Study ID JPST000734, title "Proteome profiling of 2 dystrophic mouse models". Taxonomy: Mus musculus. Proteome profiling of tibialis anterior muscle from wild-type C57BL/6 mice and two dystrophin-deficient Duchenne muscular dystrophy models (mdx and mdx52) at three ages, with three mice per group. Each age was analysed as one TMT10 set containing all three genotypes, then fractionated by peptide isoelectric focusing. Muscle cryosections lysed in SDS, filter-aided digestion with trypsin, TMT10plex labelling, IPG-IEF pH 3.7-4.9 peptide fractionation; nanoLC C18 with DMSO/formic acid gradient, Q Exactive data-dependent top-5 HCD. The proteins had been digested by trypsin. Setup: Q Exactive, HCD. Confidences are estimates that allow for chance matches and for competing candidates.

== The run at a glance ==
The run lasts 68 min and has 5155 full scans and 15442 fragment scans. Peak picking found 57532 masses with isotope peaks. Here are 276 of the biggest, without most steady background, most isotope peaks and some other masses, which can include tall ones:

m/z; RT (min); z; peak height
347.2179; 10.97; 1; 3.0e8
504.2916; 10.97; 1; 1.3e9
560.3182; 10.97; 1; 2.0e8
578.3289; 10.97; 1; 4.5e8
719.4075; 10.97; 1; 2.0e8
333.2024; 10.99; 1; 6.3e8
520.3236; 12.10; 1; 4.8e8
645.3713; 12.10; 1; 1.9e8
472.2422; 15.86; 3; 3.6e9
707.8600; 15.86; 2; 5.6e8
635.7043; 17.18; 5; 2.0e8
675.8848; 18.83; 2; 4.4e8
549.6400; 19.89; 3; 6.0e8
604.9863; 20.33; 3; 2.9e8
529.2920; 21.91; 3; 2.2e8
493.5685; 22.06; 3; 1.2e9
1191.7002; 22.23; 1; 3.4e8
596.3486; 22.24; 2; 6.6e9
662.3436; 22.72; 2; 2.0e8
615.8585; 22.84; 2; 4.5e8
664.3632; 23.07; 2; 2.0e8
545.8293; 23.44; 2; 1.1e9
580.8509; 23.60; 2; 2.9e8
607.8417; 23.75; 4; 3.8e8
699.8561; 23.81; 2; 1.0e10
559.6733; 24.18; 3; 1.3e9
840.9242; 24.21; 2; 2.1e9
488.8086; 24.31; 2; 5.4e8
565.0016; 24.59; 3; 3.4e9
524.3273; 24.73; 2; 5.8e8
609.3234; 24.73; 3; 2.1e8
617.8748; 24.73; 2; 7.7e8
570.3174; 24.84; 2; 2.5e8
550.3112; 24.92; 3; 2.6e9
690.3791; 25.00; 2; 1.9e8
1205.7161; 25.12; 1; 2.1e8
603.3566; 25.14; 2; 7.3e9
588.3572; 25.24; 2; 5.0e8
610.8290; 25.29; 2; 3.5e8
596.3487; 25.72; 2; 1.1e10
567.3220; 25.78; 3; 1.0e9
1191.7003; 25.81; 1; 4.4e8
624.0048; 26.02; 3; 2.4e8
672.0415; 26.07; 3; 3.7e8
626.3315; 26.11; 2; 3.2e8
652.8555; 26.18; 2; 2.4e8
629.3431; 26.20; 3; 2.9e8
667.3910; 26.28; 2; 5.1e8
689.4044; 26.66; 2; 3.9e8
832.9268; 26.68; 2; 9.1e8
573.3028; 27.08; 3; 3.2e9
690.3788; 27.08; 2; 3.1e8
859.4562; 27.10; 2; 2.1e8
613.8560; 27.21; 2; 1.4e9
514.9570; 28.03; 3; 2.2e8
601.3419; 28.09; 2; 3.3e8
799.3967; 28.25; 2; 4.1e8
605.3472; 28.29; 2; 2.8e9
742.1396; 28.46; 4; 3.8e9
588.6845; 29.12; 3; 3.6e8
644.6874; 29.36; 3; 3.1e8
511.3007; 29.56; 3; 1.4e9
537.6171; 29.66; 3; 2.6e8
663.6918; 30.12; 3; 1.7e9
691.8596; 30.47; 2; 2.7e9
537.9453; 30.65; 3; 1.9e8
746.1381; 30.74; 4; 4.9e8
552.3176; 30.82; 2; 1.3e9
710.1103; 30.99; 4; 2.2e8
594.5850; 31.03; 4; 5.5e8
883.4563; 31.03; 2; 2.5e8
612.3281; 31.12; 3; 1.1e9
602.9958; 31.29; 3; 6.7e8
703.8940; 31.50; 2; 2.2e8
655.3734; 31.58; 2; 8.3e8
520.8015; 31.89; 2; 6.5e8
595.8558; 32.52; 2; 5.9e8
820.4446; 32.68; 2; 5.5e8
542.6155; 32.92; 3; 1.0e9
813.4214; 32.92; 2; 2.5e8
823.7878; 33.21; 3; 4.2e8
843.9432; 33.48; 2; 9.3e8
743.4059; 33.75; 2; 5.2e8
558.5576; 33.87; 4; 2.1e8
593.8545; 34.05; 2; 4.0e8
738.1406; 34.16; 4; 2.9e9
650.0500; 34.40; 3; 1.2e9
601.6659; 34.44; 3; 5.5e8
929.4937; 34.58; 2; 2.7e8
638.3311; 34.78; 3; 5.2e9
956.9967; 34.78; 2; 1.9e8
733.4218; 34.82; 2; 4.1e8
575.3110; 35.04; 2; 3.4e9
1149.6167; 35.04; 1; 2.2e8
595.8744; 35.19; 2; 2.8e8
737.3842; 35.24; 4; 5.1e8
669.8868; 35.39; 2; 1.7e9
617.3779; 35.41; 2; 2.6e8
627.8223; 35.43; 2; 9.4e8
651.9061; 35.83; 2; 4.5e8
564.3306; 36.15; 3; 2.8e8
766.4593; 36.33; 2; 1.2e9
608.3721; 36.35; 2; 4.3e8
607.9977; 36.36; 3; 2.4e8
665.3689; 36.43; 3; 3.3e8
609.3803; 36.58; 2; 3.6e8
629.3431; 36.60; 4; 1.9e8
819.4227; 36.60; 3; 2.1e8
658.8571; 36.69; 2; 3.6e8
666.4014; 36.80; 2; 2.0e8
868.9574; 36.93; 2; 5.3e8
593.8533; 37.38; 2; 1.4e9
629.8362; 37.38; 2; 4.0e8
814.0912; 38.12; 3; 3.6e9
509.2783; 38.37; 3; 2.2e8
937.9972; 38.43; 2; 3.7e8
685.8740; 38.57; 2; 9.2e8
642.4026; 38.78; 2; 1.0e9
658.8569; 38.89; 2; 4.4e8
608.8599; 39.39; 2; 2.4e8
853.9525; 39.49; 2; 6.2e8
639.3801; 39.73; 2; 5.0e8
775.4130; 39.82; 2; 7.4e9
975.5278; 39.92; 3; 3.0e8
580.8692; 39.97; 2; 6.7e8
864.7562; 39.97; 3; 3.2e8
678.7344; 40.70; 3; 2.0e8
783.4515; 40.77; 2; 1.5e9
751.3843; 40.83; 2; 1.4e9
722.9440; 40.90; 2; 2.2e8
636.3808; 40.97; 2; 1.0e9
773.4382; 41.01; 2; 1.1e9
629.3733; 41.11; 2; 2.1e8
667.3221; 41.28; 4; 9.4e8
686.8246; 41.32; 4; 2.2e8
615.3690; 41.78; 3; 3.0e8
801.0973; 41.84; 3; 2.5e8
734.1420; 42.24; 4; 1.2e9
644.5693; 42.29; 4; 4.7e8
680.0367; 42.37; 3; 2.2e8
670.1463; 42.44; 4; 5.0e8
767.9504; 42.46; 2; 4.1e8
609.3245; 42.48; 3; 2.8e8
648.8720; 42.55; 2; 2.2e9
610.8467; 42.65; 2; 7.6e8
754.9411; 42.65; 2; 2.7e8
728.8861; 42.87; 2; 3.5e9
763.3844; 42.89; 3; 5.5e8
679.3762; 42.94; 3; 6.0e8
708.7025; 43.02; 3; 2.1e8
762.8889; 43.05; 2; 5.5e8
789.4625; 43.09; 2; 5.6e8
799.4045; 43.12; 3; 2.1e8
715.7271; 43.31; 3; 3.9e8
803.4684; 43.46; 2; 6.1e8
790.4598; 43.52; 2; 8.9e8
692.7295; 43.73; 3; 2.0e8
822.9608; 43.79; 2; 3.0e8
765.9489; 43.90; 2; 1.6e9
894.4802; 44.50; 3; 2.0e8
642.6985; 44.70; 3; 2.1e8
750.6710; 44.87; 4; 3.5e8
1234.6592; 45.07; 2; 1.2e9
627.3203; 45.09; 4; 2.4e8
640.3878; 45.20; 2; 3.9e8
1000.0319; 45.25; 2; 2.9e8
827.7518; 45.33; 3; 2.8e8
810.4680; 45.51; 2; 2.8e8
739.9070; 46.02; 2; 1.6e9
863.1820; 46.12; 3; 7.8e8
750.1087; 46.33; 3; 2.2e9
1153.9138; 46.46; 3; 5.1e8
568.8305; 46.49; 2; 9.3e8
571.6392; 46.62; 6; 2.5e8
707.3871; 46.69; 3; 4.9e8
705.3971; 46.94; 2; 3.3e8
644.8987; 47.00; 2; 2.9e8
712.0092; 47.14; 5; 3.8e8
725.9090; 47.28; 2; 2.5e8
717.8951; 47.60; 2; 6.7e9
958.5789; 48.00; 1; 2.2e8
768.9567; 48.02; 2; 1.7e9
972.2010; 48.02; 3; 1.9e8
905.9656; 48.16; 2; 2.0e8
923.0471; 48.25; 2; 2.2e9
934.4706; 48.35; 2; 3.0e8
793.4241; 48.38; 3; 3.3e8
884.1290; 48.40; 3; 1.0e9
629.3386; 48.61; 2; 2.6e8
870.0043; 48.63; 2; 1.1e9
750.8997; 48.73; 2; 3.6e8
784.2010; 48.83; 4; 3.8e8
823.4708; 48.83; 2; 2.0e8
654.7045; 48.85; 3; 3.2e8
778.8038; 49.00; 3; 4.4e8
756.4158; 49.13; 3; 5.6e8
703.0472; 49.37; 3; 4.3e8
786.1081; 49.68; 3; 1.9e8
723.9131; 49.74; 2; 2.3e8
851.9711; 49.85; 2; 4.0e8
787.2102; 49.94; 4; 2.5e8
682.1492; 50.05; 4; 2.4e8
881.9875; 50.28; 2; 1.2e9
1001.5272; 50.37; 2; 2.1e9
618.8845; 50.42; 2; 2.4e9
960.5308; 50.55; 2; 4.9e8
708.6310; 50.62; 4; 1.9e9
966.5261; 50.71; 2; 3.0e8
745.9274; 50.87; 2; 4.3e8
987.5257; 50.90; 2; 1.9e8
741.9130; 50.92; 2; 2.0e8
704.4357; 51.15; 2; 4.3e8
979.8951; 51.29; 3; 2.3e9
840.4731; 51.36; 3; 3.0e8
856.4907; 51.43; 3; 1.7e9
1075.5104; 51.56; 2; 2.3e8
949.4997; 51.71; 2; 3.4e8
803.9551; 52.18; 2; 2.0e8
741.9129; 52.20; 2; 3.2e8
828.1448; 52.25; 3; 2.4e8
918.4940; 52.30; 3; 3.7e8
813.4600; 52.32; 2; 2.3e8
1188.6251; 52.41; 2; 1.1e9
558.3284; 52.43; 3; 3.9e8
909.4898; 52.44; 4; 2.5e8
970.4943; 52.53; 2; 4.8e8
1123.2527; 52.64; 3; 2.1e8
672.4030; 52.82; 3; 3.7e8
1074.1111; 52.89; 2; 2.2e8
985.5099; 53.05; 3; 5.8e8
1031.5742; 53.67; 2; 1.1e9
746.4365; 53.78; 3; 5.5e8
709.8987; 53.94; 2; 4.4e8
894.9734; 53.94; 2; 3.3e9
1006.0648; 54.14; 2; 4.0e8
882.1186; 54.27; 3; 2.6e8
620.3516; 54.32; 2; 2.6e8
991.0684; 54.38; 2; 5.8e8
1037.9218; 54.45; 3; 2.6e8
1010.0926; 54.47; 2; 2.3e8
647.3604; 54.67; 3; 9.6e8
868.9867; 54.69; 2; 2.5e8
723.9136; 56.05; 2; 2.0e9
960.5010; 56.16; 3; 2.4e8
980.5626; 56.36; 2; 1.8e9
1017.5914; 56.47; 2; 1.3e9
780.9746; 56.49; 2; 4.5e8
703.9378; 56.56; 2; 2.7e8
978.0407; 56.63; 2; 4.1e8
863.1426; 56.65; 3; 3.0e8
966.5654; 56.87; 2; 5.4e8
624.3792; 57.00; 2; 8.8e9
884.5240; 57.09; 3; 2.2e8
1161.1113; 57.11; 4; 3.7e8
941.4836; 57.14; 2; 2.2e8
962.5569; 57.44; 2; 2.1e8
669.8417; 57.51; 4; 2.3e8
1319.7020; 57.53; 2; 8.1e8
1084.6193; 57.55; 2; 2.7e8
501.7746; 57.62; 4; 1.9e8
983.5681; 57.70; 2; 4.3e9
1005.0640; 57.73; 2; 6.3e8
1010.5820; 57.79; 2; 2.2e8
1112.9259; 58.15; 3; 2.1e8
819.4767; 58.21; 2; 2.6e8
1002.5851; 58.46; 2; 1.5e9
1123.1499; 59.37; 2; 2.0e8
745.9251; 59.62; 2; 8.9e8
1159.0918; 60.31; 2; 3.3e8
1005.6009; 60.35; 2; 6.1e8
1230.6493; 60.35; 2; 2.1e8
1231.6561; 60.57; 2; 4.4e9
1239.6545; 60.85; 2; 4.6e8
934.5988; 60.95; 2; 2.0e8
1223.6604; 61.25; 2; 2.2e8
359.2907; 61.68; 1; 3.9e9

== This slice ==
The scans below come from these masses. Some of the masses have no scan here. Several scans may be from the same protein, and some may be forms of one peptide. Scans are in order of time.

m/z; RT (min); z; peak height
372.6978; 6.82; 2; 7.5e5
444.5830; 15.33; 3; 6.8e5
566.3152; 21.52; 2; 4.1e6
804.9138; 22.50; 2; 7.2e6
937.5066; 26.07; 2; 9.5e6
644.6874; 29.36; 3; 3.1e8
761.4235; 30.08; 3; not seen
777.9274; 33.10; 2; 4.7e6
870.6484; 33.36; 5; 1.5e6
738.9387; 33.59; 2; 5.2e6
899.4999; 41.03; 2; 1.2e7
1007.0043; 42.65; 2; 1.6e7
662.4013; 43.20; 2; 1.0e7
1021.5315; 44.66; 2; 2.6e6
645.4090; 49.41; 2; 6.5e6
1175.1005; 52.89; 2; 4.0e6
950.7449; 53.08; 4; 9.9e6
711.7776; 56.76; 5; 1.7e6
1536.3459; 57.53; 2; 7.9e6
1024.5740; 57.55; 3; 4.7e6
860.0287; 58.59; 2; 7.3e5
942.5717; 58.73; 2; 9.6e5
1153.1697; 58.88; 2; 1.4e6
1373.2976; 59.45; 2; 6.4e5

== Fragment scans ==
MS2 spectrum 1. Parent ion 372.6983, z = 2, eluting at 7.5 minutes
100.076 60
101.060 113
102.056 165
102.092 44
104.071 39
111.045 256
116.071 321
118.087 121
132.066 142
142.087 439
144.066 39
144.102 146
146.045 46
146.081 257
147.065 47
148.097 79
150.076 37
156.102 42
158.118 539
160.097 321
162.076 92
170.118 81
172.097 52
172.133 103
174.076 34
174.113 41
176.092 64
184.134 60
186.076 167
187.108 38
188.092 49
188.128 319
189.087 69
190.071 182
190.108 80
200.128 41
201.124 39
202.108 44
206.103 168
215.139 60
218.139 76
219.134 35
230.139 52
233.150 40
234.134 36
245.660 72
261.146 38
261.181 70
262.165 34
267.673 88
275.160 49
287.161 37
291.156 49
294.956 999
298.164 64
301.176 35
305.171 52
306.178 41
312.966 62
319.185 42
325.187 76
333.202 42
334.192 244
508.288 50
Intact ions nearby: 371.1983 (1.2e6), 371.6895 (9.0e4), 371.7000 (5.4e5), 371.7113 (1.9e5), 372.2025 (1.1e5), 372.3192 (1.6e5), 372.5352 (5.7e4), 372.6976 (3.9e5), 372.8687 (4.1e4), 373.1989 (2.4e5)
Leading candidate: no reliable match

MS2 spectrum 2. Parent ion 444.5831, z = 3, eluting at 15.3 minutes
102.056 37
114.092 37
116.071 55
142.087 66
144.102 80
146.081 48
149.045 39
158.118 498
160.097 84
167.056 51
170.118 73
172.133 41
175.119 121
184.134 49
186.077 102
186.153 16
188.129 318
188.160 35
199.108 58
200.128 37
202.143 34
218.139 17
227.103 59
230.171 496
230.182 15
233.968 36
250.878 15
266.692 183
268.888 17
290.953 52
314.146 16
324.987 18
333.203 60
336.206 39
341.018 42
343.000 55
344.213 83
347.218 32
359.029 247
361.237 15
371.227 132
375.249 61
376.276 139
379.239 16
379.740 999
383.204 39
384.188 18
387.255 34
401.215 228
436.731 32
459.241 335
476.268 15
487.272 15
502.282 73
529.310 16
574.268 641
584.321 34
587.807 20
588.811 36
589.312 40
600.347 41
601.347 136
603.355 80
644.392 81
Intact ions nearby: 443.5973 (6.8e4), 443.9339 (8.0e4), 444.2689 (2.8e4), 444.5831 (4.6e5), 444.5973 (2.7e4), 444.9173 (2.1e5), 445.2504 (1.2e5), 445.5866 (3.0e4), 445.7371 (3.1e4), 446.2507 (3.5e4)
Leading candidate: (+229.16)-NDDPERK(+229.16)
Reliability: 50%
Identified fragments: 102.06 imm(E), 230.17 whole tag, 266.69 y2 2+, 344.21 b1, 371.23 y4-NH3 2+, 376.28 y1, 379.74 y4 2+, 383.20 int PER, 459.24 b2, 574.27 b3, 644.39 y3-NH3

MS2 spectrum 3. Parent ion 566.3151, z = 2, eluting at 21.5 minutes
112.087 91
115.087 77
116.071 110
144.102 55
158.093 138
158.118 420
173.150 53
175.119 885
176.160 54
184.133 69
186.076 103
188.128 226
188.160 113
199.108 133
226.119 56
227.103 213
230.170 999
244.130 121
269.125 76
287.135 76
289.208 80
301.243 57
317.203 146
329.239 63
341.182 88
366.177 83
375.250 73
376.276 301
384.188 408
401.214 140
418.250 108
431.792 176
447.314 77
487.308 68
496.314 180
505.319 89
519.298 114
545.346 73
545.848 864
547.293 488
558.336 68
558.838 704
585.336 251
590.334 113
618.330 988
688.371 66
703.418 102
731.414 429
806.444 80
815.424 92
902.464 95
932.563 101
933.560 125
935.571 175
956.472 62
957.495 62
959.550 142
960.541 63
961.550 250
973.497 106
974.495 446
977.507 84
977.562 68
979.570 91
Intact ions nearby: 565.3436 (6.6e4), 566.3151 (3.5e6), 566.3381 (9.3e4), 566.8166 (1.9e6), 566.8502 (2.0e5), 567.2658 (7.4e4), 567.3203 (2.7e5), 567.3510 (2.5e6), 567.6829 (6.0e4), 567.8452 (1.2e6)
Leading candidate: (+229.16)-STEALPER
Reliability: 99%
Identified fragments: 112.09 imm(R-NH3), 158.09 y1-NH3, 175.12 y1, 230.17 whole tag, 287.14 y2-NH3, 289.21 a1, 317.20 b1, 384.19 y3-NH3, 401.21 y3, 418.25 b2, 519.30 a3, 547.29 b3, 585.34 y5, 590.33 a4, 618.33 b4, 703.42 a5, 731.41 b5, 815.42 y7

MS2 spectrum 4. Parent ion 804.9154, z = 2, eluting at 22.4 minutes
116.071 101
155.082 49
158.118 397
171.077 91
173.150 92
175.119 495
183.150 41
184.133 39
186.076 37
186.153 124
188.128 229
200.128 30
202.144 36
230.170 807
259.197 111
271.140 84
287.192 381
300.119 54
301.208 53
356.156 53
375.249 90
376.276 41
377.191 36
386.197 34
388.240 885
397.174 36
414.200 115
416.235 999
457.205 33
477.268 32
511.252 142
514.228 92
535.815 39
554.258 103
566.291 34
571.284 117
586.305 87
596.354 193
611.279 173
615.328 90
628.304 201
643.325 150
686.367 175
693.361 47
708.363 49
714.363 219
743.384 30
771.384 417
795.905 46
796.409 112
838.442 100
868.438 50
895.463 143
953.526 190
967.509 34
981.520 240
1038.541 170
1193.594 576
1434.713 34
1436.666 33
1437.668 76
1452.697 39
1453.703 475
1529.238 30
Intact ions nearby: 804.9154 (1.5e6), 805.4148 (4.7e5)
Leading candidate: (+229.16)-GEP(+15.99)GGAGPIGPP(+15.99)GER
Reliability: 75%
Identified fragments: 155.08 int GP, 171.08 int P(+15.99)G, 175.12 y1, 230.17 whole tag, 259.20 a1, 287.19 b1, 300.12 int EP(+15.99)G, 356.16 int P(+15.99)GGAG, 388.24 a2, 397.17 int PP(+15.99)GE, 416.24 b2, 457.21 y4-NH3, 554.26 y5-NH3, 571.28 y5, 586.31 b4, 611.28 y6-NH3, 615.33 a5, 628.30 y6, 643.33 b5, 686.37 a6, 714.36 b6, 743.38 a7, 771.38 b7, 795.91 parent-H2O 2+, 838.44 y8, 868.44 b8, 895.46 y9, 953.53 a9, 981.52 b9, 1038.54 b10, 1193.59 y13, 1434.71 b14

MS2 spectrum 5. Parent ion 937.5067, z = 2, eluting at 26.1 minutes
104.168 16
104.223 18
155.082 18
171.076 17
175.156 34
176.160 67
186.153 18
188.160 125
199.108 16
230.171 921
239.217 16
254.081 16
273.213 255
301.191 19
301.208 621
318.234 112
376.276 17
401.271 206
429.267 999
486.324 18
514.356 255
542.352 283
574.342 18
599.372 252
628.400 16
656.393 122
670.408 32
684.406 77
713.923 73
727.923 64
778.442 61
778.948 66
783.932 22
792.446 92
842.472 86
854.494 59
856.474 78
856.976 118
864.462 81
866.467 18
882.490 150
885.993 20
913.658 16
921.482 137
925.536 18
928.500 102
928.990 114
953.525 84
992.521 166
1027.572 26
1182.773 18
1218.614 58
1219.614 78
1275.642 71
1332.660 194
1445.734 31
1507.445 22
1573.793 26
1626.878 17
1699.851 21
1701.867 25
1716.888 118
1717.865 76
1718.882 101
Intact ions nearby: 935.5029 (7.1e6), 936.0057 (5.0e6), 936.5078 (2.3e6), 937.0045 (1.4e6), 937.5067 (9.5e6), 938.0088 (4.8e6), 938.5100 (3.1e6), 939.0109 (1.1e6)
Leading candidate: (+229.16)-AQIGGPEAGK(+229.16)SEQSG
Reliability: 99%
Identified fragments: 155.08 int GP, 230.17 whole tag, 273.21 a1, 301.21 b1, 401.27 a2, 429.27 b2, 486.32 int AGK(+229.16), 514.36 a3, 542.35 b3, 574.34 int K(+229.16)SE, 599.37 b4, 628.40 a5, 656.39 b5, 684.41 b10 2+, 727.92 b11 2+, 783.93 b12-NH3 2+, 792.45 b12 2+, 854.49 a7, 856.47 b13 2+, 856.98 b13 2+ iso1, 864.46 y6, 882.49 b7, 921.48 y7, 925.54 a8, 928.50 parent-H2O 2+, 928.99 parent-NH3 2+, 953.53 b8, 992.52 y8, 1218.61 y10, 1219.61 y10 iso1, 1275.64 y11, 1332.66 y12, 1445.73 y13, 1573.79 y14

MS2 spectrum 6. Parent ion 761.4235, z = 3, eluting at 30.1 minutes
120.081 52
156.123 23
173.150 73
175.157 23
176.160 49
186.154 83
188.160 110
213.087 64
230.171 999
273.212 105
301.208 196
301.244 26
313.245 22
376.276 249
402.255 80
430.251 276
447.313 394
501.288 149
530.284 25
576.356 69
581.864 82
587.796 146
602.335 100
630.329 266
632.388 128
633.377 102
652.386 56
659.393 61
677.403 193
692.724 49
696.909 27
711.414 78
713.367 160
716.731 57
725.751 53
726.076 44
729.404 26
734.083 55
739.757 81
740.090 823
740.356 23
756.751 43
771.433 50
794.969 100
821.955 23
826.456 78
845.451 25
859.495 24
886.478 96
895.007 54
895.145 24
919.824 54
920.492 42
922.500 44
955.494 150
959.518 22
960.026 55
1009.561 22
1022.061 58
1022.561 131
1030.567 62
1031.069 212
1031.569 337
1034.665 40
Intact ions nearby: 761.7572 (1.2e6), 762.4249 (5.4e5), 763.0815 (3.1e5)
Leading candidate: (+229.16)-AEAEM(+15.99)LETQK(+229.16)TEAK(+229.16)
Reliability: 99%
Identified fragments: 230.17 whole tag, 273.21 a1, 301.21 b1, 376.28 y1, 402.26 a2, 430.25 b2, 447.31 y2, 501.29 b3, 576.36 y3, 581.86 y6 2+, 602.34 a4, 630.33 b4, 632.39 y7 2+, 659.39 y4-H2O, 677.40 y4, 696.91 y8 2+, 713.37 b5-CH4SO, 740.09 parent-CH4SO 3+, 826.46 b6-CH4SO, 845.45 b11-NH3 2+, 955.49 b7-CH4SO, 1034.67 y5

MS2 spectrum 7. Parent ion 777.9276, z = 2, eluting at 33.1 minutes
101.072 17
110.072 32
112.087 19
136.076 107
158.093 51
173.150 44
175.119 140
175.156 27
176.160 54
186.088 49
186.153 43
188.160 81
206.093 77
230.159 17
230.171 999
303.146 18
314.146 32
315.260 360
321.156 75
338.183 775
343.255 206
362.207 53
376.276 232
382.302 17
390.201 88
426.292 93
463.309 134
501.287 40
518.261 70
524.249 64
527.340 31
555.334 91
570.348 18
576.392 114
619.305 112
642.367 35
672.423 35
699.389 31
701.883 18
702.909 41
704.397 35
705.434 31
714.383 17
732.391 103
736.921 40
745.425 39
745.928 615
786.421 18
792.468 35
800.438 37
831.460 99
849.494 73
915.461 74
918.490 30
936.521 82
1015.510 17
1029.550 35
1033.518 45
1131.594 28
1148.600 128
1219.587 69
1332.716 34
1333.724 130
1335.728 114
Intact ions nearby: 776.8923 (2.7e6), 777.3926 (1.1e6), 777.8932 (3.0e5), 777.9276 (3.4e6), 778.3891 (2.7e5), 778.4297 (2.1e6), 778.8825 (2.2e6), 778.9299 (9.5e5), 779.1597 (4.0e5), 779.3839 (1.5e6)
Leading candidate: (+229.16)-IM(+15.99)ESGSELSK(+229.16)
Reliability: 99%
Identified fragments: 230.17 whole tag, 315.26 a1, 343.26 b1, 376.28 y1, 426.29 b2-CH4SO, 463.31 y2, 555.33 b3-CH4SO, 576.39 y3, 642.37 b4-CH4SO, 699.39 b5-CH4SO, 705.43 y4, 745.93 parent-CH4SO 2+, 786.42 b6-CH4SO, 792.47 y5, 849.49 y6, 915.46 b7-CH4SO, 936.52 y7, 1148.60 y9-CH4SO
Further peaks fit a co-eluting peptide: (+229.16)-C(+57.02)QTLVSDADYR/2 at m/z 778.88, with 175.12 y1, 338.18 y2, 518.26 b2, 524.25 y4, 619.31 b3, 732.39 b4, 831.46 b5, 918.49 b6, 1033.52 b7, 1219.59 b9

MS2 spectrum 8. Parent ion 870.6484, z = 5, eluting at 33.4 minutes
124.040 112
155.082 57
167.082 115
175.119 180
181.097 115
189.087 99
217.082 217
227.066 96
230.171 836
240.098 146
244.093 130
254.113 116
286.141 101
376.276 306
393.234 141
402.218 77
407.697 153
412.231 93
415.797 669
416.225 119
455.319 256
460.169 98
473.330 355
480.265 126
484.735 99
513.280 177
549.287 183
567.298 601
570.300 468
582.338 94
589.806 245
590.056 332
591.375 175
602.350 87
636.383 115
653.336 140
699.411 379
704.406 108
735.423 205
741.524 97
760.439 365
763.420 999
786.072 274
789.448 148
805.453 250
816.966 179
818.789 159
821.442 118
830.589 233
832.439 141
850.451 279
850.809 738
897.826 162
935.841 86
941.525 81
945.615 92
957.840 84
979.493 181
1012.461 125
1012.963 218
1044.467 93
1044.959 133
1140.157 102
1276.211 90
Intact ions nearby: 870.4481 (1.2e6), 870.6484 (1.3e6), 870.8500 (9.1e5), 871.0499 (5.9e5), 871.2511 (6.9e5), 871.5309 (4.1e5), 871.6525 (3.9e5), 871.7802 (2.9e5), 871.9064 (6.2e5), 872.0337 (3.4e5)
Leading candidate: (+229.16)-YSSPVSEQDSGLDGM(+15.99)PSSPASGK(+229.16)PDSEHVDK(+229.16)PK(+229.16) selected as M+1
Reliability: 80%
Lower-ranked matches: (+229.16)-YSSPVSEQDSGLDGMP(+15.99)SSPASGK(+229.16)PDSEHVDK(+229.16)PK(+229.16) selected as M+1, probability 15%
The peaks do not settle the modification site.
Identified fragments, assuming the first: 189.09 int SE-CO, 217.08 int SE, 230.17 whole tag, 244.09 int QD, 286.14 int GLD, 376.28 y1, 393.23 b1, 415.80 y3 2+, 455.32 y2-H2O, 460.17 int SEQD, 473.33 y2, 480.27 b2, 549.29 b3-H2O, 567.30 b3, 591.38 y6 2+, 699.41 y8 2+, 704.41 y13 3+, 735.42 a5, 760.44 y15 3+, 763.42 b5, 789.45 y16 3+, 805.45 y10 2+, 830.59 y3, 832.44 b6-H2O, 850.45 b6, 850.81 y18 3+, 945.62 y4, 979.49 b7, 1140.16 y15 2+

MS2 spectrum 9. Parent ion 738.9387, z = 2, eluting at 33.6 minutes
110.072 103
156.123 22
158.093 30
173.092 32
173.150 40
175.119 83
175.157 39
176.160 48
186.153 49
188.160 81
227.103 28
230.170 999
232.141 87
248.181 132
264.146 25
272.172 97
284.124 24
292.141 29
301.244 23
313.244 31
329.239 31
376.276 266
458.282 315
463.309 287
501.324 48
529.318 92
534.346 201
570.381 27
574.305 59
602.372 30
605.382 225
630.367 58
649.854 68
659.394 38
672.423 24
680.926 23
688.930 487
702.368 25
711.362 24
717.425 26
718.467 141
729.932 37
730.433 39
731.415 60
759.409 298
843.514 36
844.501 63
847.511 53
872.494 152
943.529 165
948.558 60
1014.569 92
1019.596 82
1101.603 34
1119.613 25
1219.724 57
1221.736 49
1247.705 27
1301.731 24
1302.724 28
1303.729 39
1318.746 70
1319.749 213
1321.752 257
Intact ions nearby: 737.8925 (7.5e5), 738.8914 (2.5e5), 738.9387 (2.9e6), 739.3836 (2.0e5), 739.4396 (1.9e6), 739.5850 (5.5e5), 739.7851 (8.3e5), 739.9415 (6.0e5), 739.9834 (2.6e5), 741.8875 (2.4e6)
Leading candidate: (+229.16)-K(+100.02)ATEIAASK(+229.16)
Reliability: 90%
Identified fragments: 173.09 int AT, 230.17 whole tag, 376.28 y1, 458.28 b1, 463.31 y2, 501.32 a2, 529.32 b2, 534.35 y3, 602.37 a3, 605.38 y4, 630.37 b3, 718.47 y5, 729.93 parent-H2O 2+, 730.43 parent-H2O 2+ iso1, 731.42 a4, 759.41 b4, 844.50 a5, 847.51 y6, 872.49 b5, 943.53 b6, 948.56 y7, 1014.57 b7, 1019.60 y8, 1101.60 b8

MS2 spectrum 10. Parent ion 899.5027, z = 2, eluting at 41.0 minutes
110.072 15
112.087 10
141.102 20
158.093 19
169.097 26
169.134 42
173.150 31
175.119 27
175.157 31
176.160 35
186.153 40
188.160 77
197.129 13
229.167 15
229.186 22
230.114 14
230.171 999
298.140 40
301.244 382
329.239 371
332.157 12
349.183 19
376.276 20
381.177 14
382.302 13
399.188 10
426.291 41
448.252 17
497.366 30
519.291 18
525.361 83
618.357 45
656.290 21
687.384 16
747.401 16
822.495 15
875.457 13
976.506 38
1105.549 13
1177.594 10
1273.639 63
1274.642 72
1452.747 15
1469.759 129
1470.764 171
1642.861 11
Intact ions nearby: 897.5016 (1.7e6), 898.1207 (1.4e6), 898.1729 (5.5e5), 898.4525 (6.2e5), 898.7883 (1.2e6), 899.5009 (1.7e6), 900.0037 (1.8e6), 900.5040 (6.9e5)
Leading candidate: (+229.16)-VPVPAETQEVAVSSR
Reliability: 99%
Identified fragments: 112.09 imm(R-NH3), 141.10 int PA-CO, 158.09 y1-NH3, 169.10 int PA, 169.13 int PV-CO, 175.12 y1, 197.13 int PV, 230.11 int TQ, 230.17 whole tag, 298.14 int PAE, 301.24 a1, 329.24 b1, 332.16 y3-NH3, 349.18 y3, 399.19 int PAET, 426.29 b2, 448.25 y4, 497.37 a3, 519.29 y5, 525.36 b3, 618.36 y6, 656.29 int PAETQE, 747.40 y7, 822.50 b6, 875.46 y8, 976.51 y9, 1105.55 y10, 1273.64 y12, 1274.64 y12 iso1, 1452.75 y14-NH3, 1469.76 y14, 1470.76 y14 iso1

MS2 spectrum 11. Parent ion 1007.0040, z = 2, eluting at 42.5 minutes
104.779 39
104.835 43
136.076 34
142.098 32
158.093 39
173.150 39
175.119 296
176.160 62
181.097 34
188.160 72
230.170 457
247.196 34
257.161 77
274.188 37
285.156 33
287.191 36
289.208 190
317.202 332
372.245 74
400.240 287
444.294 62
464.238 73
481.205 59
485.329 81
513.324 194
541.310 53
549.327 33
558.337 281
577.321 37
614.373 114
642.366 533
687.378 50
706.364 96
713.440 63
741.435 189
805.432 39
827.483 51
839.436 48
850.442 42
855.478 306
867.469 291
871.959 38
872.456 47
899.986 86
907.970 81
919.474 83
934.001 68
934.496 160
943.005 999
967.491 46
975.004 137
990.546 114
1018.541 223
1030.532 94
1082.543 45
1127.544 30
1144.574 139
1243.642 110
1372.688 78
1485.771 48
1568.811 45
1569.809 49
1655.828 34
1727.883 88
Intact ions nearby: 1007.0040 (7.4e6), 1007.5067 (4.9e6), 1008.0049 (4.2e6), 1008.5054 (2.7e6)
Leading candidate: (+229.16)-SM(+15.99)LEVNYPM(+15.99)ENGIVR
Reliability: 99%
Identified fragments: 136.08 imm(Y), 158.09 y1-NH3, 175.12 y1, 230.17 whole tag, 257.16 y2-NH3, 274.19 y2, 285.16 int NGI, 289.21 a1, 317.20 b1, 400.24 b2-CH4SO, 444.29 y4, 464.24 b2, 513.32 b3-CH4SO, 541.31 y5-NH3, 549.33 a3, 558.34 y5, 577.32 b3, 642.37 b4-CH4SO, 687.38 y6, 706.36 b4, 741.44 b5-CH4SO, 805.43 b5, 855.48 b6-CH4SO, 867.47 y8-CH4SO, 919.47 b6, 975.00 parent-CH4SO 2+, 1018.54 b7-CH4SO, 1030.53 y9-CH4SO, 1082.54 b7, 1144.57 y10-CH4SO, 1243.64 y11-CH4SO, 1372.69 y12-CH4SO, 1485.77 y13-CH4SO

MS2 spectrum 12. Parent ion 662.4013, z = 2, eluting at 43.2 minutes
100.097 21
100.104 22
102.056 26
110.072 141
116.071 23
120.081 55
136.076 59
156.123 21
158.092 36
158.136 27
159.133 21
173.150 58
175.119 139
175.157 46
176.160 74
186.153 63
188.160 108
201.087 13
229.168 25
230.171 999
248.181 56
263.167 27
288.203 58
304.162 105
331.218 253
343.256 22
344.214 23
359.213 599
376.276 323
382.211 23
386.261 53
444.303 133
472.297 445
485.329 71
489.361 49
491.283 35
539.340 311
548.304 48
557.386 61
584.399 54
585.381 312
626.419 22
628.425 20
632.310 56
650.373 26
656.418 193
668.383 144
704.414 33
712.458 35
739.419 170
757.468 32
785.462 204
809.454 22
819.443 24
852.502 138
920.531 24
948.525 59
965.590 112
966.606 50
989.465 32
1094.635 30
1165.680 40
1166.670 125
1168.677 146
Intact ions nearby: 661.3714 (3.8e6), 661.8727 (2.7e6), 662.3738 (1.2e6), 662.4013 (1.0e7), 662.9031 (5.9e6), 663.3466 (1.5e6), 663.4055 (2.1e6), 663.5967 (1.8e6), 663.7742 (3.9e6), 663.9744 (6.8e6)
Leading candidate: (+229.16)-ELLAEYK(+229.16)
Reliability: 99%
Identified fragments: 102.06 imm(E), 136.08 imm(Y), 201.09 int AE, 230.17 whole tag, 331.22 a1, 359.21 b1, 376.28 y1, 444.30 a2, 472.30 b2, 539.34 y2, 557.39 a3, 585.38 b3, 628.43 a4, 650.37 y3-H2O, 656.42 b4, 668.38 y3, 739.42 y4, 757.47 a5, 785.46 b5, 852.50 y5, 920.53 a6, 948.53 b6, 965.59 y6

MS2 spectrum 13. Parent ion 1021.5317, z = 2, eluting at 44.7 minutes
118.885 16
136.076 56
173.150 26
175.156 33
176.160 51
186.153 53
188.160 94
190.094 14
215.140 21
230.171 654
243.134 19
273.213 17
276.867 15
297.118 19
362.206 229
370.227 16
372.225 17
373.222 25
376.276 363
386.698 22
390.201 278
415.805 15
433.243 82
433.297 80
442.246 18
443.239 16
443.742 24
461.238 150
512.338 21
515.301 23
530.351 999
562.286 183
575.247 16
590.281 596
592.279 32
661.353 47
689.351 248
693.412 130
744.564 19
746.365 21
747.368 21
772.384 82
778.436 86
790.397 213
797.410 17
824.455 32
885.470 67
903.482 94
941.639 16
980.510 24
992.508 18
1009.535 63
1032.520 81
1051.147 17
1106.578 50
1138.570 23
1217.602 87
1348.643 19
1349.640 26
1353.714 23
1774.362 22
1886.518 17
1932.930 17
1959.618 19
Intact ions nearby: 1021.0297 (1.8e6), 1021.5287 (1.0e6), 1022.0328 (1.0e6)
Leading candidate: (+229.16)-C(+57.02)AEVTLEGQMYPGK(+229.16) selected as M+1
Reliability: 99%
Identified fragments: 136.08 imm(Y), 215.14 int TL, 230.17 whole tag, 243.13 int LE, 362.21 a1, 376.28 y1, 390.20 b1, 433.24 a2, 433.30 y2, 461.24 b2, 512.34 y3-H2O, 530.35 y3, 562.29 a3, 590.28 b3, 661.35 a4, 689.35 b4, 693.41 y4, 772.38 b5-H2O, 790.40 b5, 824.46 y5, 885.47 b6-H2O, 903.48 b6, 992.51 y7-NH3, 1009.54 y7, 1032.52 b7, 1138.57 y8, 1217.60 b9, 1348.64 b10, 1349.64 b10 iso1

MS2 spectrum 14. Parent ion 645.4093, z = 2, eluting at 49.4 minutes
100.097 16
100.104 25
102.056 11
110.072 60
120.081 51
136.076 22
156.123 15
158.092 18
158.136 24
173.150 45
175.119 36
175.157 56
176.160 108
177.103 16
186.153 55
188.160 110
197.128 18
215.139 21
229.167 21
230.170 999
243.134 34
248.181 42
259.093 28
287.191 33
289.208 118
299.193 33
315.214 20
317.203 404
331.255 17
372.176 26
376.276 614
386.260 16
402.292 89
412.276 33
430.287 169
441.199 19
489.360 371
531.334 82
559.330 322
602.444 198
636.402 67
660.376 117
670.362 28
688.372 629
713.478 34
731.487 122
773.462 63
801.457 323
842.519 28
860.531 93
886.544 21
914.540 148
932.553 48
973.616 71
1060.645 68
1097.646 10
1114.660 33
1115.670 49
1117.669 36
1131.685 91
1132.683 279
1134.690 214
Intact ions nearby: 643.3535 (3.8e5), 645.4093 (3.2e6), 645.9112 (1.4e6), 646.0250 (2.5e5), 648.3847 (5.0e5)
Leading candidate: (+229.16)-SLEELIK(+229.16)
Reliability: 90%
Lower-ranked matches: (+229.16)-SLEEILK(+229.16), probability 5%
The I/L forms fit the peaks equally well.
Identified fragments, assuming the first: 102.06 imm(E), 215.14 int LE-CO, 230.17 whole tag, 243.13 int LE, 259.09 int EE, 289.21 a1, 317.20 b1, 372.18 int LEE, 376.28 y1, 402.29 a2, 412.28 b2-H2O, 430.29 b2, 489.36 y2, 531.33 a3, 559.33 b3, 602.44 y3, 636.40 parent-H2O 2+, 660.38 a4, 670.36 b4-H2O, 688.37 b4, 713.48 y4-H2O, 731.49 y4, 773.46 a5, 801.46 b5, 842.52 y5-H2O, 860.53 y5, 886.54 a6, 914.54 b6, 973.62 y6

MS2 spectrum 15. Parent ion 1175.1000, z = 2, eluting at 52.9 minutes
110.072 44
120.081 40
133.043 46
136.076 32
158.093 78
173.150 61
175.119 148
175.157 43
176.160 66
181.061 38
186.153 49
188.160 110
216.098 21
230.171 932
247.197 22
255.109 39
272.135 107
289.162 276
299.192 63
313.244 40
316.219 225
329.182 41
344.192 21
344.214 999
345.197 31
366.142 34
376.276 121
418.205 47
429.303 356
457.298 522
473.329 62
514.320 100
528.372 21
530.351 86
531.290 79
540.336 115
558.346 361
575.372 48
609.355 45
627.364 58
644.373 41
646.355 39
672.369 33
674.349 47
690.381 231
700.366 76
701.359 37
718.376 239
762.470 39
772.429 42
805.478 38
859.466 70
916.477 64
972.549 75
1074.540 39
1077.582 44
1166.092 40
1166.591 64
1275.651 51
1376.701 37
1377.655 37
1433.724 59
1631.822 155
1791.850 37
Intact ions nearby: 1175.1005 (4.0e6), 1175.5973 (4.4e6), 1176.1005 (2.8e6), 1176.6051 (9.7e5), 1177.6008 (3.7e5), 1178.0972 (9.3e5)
Leading candidate: (+229.16)-NLTC(+57.02)PTGTSSELSQLLENR
Reliability: 99%
Identified fragments: 133.04 imm(C(cam)), 158.09 y1-NH3, 175.12 y1, 216.10 int SQ, 230.17 whole tag, 272.14 y2-NH3, 289.16 y2, 316.22 a1, 329.18 int LSQ, 344.21 b1, 418.21 y3, 429.30 a2, 457.30 b2, 530.35 a3, 531.29 y4, 540.34 b3-H2O, 558.35 b3, 644.37 y5, 690.38 a4, 700.37 b4-H2O, 718.38 b4, 772.43 y6, 859.47 y7, 916.48 b6, 972.55 y8, 1074.54 b8, 1166.09 parent-H2O 2+, 1166.59 parent-NH3 2+, 1275.65 y11, 1376.70 y12, 1377.66 b11, 1433.72 y13, 1631.82 y15, 1791.85 y16

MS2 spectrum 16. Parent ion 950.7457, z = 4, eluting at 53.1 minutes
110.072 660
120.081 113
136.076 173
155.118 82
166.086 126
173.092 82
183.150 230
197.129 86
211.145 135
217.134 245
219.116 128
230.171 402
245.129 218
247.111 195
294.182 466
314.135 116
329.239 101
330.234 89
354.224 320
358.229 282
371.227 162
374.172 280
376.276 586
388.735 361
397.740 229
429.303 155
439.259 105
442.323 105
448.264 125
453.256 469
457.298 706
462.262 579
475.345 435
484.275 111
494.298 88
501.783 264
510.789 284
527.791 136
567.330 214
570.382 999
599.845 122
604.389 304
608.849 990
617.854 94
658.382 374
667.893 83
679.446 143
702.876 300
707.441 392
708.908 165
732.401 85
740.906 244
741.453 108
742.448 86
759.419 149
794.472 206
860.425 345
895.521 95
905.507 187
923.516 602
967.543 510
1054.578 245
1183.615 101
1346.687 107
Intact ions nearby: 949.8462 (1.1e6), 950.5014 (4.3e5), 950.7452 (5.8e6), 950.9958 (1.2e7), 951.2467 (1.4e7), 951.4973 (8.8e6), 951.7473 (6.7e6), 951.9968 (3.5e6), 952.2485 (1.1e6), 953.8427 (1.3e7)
Leading candidate: (+229.16)-GAVLHSEPLTVM(+15.99)VLTATDPFEYESPEHEVK(+229.16)
Reliability: 99%
Identified fragments: 110.07 imm(H), 120.08 imm(F), 136.08 imm(Y), 173.09 int TA, 183.15 int PL-CO, 211.15 int PL, 217.13 int PF-CO, 219.12 int VM(+15.99)-CO, 230.17 whole tag, 245.13 int PF, 247.11 int VM(+15.99), 294.18 y3-NH3 2+, 314.14 int SEP, 330.23 a2, 354.22 b5 2+, 358.23 b2, 371.23 y4 2+, 374.17 int PFE, 376.28 y1, 388.74 b6-H2O 2+, 397.74 b6 2+, 429.30 a3, 453.26 b7-H2O 2+, 457.30 b3, 462.26 b7 2+, 475.35 y2, 484.28 y6 2+, 501.78 b8-H2O 2+, 510.79 b8 2+, 527.79 y7 2+, 567.33 b9 2+, 570.38 b4, 604.39 y3, 608.85 b10-H2O 2+, 617.85 b10 2+, 658.38 b11-H2O 2+, 679.45 a5, 707.44 b5, 740.91 b12 2+, 741.45 y4, 794.47 b6, 860.43 y12 2+, 895.52 a7, 905.51 b7-H2O, 923.52 b7, 967.54 y6, 1054.58 y7, 1183.62 y8, 1346.69 y9

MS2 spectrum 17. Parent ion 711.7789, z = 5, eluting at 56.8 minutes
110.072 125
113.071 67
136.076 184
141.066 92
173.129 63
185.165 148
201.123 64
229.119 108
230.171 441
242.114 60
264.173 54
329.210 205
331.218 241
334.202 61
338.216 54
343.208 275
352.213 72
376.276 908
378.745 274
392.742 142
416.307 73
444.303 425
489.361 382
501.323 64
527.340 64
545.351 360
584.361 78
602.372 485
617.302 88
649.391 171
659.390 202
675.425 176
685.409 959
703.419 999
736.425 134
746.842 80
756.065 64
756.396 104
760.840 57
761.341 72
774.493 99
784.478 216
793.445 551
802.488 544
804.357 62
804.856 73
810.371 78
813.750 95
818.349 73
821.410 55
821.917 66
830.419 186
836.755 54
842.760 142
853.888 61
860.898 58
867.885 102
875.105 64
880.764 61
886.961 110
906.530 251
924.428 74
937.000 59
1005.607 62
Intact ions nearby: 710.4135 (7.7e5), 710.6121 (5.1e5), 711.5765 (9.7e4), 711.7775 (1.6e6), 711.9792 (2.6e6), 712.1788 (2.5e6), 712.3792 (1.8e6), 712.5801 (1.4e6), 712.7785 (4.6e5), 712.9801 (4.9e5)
Leading candidate: (+229.16)-TLTGTVIDSGDGVTHVIPVAEGYVIGSC(+57.02)IK(+229.16), carrying a potassium ion in place of a proton (+37.956 Da) at an undetermined site
Reliability: 90%
Identified fragments: 110.07 imm(H), 136.08 imm(Y), 173.13 int TV-CO, 201.12 int TV, 229.12 int ID, 230.17 whole tag, 331.22 b1, 376.28 y1, 416.31 a2, 444.30 b2, 489.36 y2, 527.34 b3-H2O, 545.35 b3, 584.36 b4-H2O, 602.37 b4, 649.39 y3, 675.43 a5, 685.41 b5-H2O, 703.42 b5, 736.43 y4, 756.07 y19 3+, 756.40 y19 3+ iso1, 774.49 a6, 784.48 b6-H2O, 793.45 y5, 802.49 b6, 821.41 y13-H2O 2+, 821.92 y13-NH3 2+, 830.42 y13 2+, 880.76 y23 3+, 886.96 y14 2+, 906.53 y6, 1005.61 y7

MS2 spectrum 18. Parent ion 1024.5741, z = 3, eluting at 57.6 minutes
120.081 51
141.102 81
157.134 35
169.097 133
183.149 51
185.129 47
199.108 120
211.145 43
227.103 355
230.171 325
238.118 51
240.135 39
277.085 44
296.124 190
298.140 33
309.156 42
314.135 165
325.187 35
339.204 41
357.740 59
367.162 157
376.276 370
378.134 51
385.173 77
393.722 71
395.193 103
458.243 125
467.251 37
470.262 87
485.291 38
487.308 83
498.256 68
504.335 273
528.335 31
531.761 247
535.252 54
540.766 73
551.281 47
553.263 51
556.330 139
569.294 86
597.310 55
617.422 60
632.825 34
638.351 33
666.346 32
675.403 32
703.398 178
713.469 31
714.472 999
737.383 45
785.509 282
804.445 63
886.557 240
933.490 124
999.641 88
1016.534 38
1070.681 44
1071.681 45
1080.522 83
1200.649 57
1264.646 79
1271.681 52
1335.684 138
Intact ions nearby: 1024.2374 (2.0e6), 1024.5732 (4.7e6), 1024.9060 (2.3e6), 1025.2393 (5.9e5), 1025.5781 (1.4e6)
Leading candidate: (+229.16)-GPTAFTEM(+15.99)LAAPAPESALAITAPIQK(+229.16) selected as M+1
Reliability: 99%
Identified fragments: 120.08 imm(F), 141.10 int AP-CO, 157.13 int LA-CO, 169.10 int AP, 183.15 int PI-CO, 185.13 int LA, 199.11 int PT, 211.15 int PI, 227.10 int PE, 230.17 whole tag, 240.14 int AAP, 277.09 int EM(+15.99), 296.12 int PES-H2O, 298.14 int APE, 314.14 int PES, 339.20 int PIQ, 357.74 y4 2+, 376.28 y1, 378.13 int TEM(+15.99), 385.17 int APES, 395.19 int PAPE, 485.29 b3, 487.31 y2-NH3, 498.26 int PESAL, 504.34 y2, 528.34 a4, 553.26 int PAPESA, 556.33 b4, 569.29 int PESALA, 617.42 y3, 675.40 a5, 703.40 b5, 714.47 y4, 785.51 y5, 804.45 b6, 886.56 y6, 933.49 b7, 999.64 y7, 1070.68 y8, 1071.68 y8 iso1, 1080.52 b8, 1200.65 b10-CH4SO, 1264.65 b10, 1271.68 b11-CH4SO, 1335.68 b11

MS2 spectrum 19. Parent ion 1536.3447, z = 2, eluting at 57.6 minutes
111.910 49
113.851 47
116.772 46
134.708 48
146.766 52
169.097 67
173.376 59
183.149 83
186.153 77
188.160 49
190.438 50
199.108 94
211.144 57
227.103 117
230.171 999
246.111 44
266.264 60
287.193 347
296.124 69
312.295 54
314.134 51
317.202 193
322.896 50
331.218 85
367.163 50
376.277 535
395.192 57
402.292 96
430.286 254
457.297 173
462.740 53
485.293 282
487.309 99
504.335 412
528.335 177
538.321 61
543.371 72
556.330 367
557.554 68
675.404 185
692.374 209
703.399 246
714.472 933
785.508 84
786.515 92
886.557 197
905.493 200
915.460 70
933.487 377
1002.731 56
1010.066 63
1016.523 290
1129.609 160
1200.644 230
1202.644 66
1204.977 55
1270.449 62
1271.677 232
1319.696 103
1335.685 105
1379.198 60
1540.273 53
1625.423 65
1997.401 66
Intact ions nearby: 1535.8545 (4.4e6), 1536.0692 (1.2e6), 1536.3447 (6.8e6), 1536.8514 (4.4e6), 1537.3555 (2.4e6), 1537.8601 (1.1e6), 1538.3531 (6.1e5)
Leading candidate: (+229.16)-GPTAFTEM(+15.99)LAAPAPESALAITAPIQK(+229.16) selected as M+1
Reliability: 80%
Identified fragments: 169.10 int AP, 183.15 int PI-CO, 199.11 int PT, 211.14 int PI, 227.10 int PE, 230.17 whole tag, 287.19 b1, 296.12 int PES-H2O, 314.13 int PES, 376.28 y1, 395.19 int PAPE, 457.30 a3, 485.29 b3, 487.31 y2-NH3, 504.34 y2, 528.34 a4, 538.32 b4-H2O, 556.33 b4, 675.40 a5, 703.40 b5, 714.47 y4, 785.51 y5, 786.52 y5 iso1, 886.56 y6, 905.49 a7, 933.49 b7, 1016.52 b8-CH4SO, 1129.61 b9-CH4SO, 1200.64 b10-CH4SO, 1271.68 b11-CH4SO, 1335.69 b11

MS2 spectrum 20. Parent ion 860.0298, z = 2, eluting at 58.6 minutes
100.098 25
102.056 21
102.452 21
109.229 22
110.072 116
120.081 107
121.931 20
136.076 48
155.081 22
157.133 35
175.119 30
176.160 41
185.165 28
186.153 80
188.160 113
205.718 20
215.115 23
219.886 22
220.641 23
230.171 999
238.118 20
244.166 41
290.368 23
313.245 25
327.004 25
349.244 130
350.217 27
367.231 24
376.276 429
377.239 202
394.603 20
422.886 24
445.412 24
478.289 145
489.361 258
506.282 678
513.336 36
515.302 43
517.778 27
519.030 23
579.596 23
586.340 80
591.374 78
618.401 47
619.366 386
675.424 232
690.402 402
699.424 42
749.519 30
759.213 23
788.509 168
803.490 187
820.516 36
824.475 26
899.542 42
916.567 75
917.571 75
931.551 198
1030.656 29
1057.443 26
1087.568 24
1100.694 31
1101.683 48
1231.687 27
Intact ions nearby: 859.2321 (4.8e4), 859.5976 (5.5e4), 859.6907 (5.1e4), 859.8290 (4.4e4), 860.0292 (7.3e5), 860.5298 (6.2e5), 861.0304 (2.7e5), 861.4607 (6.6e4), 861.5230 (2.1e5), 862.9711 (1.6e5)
Leading candidate: (+229.16)-FELALQLGELK(+229.16)
Reliability: 99%
Identified fragments: 102.06 imm(E), 120.08 imm(F), 230.17 whole tag, 349.24 a1, 376.28 y1, 377.24 b1, 478.29 a2, 489.36 y2, 506.28 b2, 591.37 a3, 618.40 y3, 619.37 b3, 675.42 y4, 690.40 b4, 788.51 y5, 803.49 b5, 899.54 y6-NH3, 916.57 y6, 917.57 y6 iso1, 931.55 b6, 1100.69 y8

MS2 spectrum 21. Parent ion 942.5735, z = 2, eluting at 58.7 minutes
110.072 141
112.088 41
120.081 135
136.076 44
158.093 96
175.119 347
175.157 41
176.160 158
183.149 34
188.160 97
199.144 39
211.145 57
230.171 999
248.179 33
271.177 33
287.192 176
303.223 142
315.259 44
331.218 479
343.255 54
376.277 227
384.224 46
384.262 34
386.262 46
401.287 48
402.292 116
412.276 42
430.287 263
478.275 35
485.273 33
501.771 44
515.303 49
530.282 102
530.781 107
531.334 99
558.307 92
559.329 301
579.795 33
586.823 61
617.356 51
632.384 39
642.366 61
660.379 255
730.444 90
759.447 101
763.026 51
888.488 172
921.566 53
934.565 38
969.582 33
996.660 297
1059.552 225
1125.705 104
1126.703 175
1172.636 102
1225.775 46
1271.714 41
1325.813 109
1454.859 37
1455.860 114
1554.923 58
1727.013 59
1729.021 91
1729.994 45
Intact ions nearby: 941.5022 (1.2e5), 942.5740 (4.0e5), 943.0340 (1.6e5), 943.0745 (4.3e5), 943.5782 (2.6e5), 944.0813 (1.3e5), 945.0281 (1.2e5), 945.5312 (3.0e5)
Leading candidate: (+229.16)-TVETVEGGGLVVILLR
Reliability: 99%
Identified fragments: 112.09 imm(R-NH3), 158.09 y1-NH3, 175.12 y1, 199.14 int VV, 230.17 whole tag, 271.18 y2-NH3, 303.22 a1, 331.22 b1, 384.26 y3-NH3, 401.29 y3, 402.29 a2, 412.28 b2-H2O, 430.29 b2, 531.33 a3, 559.33 b3, 632.38 a4, 642.37 b4-H2O, 660.38 b4, 759.45 b5, 888.49 b6, 996.66 y10, 1059.55 b9, 1125.71 y11, 1172.64 b10, 1271.71 b11, 1325.81 y13, 1454.86 y14

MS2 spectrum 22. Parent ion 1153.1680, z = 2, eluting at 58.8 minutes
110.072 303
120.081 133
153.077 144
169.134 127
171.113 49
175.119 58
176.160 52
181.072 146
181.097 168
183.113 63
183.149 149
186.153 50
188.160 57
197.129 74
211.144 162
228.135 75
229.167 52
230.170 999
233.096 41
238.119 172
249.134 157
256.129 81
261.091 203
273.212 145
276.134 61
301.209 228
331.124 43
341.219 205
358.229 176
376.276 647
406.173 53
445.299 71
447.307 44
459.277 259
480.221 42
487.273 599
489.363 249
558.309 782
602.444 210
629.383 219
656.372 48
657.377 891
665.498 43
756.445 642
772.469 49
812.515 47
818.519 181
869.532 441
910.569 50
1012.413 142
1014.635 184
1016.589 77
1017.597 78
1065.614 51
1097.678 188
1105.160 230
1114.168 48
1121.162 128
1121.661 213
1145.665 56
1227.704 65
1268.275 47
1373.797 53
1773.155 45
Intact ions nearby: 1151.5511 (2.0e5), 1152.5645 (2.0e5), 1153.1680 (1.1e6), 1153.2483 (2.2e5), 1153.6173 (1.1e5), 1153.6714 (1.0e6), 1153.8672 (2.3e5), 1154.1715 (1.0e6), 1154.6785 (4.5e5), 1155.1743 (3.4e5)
Leading candidate: (+229.16)-AGEAVVLFQM(+15.99)PVSELLK(+229.16)
Reliability: 99%
Identified fragments: 120.08 imm(F), 169.13 int PV-CO, 171.11 int AV, 197.13 int PV, 230.17 whole tag, 273.21 a1, 276.13 int FQ, 301.21 b1, 358.23 b2, 376.28 y1, 459.28 a3, 487.27 b3, 489.36 y2, 558.31 b4, 602.44 y3, 629.38 a5, 657.38 b5, 756.45 b6, 818.52 y5, 869.53 b7, 1014.64 y7, 1016.59 b8, 1017.60 b8 iso1, 1097.68 y8-CH4SO, 1121.16 parent-CH4SO 2+, 1121.66 parent-CH4SO 2+ iso1

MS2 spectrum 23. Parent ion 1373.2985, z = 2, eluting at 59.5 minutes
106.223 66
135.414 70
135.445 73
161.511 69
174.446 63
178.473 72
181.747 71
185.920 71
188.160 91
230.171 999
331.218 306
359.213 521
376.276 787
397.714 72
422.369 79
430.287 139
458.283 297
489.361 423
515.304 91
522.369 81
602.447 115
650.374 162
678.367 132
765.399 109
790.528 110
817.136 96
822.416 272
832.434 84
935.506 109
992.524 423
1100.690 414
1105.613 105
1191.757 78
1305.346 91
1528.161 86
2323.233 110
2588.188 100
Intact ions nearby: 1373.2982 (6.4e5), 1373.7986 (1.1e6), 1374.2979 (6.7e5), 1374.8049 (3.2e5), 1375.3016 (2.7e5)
Leading candidate: (+229.16)-EVGYSGIGLLLNEAPVNTSLIK(+229.16)
Reliability: 99%
Identified fragments: 230.17 whole tag, 331.22 a1, 359.21 b1, 376.28 y1, 430.29 a2, 458.28 b2, 489.36 y2, 515.30 b3, 602.45 y3, 650.37 a4, 678.37 b4, 765.40 b5, 790.53 y5, 822.42 b6, 935.51 b7, 992.52 b8, 1100.69 y8, 1105.61 b9

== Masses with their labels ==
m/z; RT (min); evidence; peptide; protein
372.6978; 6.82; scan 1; not assigned; -
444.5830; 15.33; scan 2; (+229.16)-NDDPERK(+229.16) (uncertain); Rab35, if the peptide is right
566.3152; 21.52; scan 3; (+229.16)-STEALPER; Utrn
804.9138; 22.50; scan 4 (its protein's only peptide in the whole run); (+229.16)-GEP(+15.99)GGAGPIGPP(+15.99)GER (uncertain); Col2a1, if the peptide is right (rests on one peptide)
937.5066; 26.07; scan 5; (+229.16)-AQIGGPEAGK(+229.16)SEQSG; Hspb1
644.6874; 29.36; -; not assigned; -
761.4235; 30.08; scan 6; (+229.16)-AEAEM(+15.99)LETQK(+229.16)TEAK(+229.16); a variant or close relative of Ehbp1l1
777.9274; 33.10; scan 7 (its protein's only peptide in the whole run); (+229.16)-IM(+15.99)ESGSELSK(+229.16); Cnot9 (rests on one peptide)
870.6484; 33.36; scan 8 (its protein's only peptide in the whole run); (+229.16)-YSSPVSEQDSGLDGM(+15.99)PSSPASGK(+229.16)PDSEHVDK(+229.16)PK(+229.16) selected as M+1 (site uncertain); Sash1 (rests on one peptide)
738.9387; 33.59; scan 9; (+229.16)-K(+100.02)ATEIAASK(+229.16); Naca
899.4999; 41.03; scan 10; (+229.16)-VPVPAETQEVAVSSR; Naca
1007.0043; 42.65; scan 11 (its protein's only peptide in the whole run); (+229.16)-SM(+15.99)LEVNYPM(+15.99)ENGIVR; Actr2 (rests on one peptide)
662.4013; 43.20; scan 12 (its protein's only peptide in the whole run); (+229.16)-ELLAEYK(+229.16); Suox (rests on one peptide)
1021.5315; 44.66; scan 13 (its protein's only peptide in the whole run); (+229.16)-C(+57.02)AEVTLEGQMYPGK(+229.16) selected as M+1; Mesd (rests on one peptide)
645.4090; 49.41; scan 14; (+229.16)-SLEELIK(+229.16); Utrn
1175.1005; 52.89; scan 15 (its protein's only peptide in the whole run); (+229.16)-NLTC(+57.02)PTGTSSELSQLLENR; Carns1 (rests on one peptide)
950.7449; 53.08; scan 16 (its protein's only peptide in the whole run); (+229.16)-GAVLHSEPLTVM(+15.99)VLTATDPFEYESPEHEVK(+229.16); Ifi204 (or a close relative) (rests on one peptide)
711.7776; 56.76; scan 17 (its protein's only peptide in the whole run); (+229.16)-TLTGTVIDSGDGVTHVIPVAEGYVIGSC(+57.02)IK(+229.16) plus a potassium ion in place of a proton (+37.956 Da), site not determined; Actr3 (rests on one peptide)
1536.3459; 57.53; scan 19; (+229.16)-GPTAFTEM(+15.99)LAAPAPESALAITAPIQK(+229.16) selected as M+1 (uncertain); Naca, if the peptide is right
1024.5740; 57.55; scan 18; (+229.16)-GPTAFTEM(+15.99)LAAPAPESALAITAPIQK(+229.16) selected as M+1; Naca
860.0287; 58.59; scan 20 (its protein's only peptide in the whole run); (+229.16)-FELALQLGELK(+229.16); Copb2 (rests on one peptide)
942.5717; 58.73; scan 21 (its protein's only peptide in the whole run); (+229.16)-TVETVEGGGLVVILLR; Nat10 (rests on one peptide)
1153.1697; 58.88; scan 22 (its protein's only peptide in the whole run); (+229.16)-AGEAVVLFQM(+15.99)PVSELLK(+229.16); Manba (rests on one peptide)
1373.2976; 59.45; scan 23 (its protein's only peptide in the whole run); (+229.16)-EVGYSGIGLLLNEAPVNTSLIK(+229.16); Nbeal1 (rests on one peptide)

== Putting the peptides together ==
- Scans 3 and 14: 2 peptides of Utrophin (Utrn, E9Q6R7). These scans cover residues 1258-1265 and 2565-2571 of its 3430 residues.
- Scans 9, 10 and 18: 3 peptides of Nascent polypeptide-associated complex subunit alpha, muscle-specific form (Naca, P70670). These scans cover residues 918-926, 1529-1543 and 1781-1806 of its 2187 residues. Scan 19 may belong here too.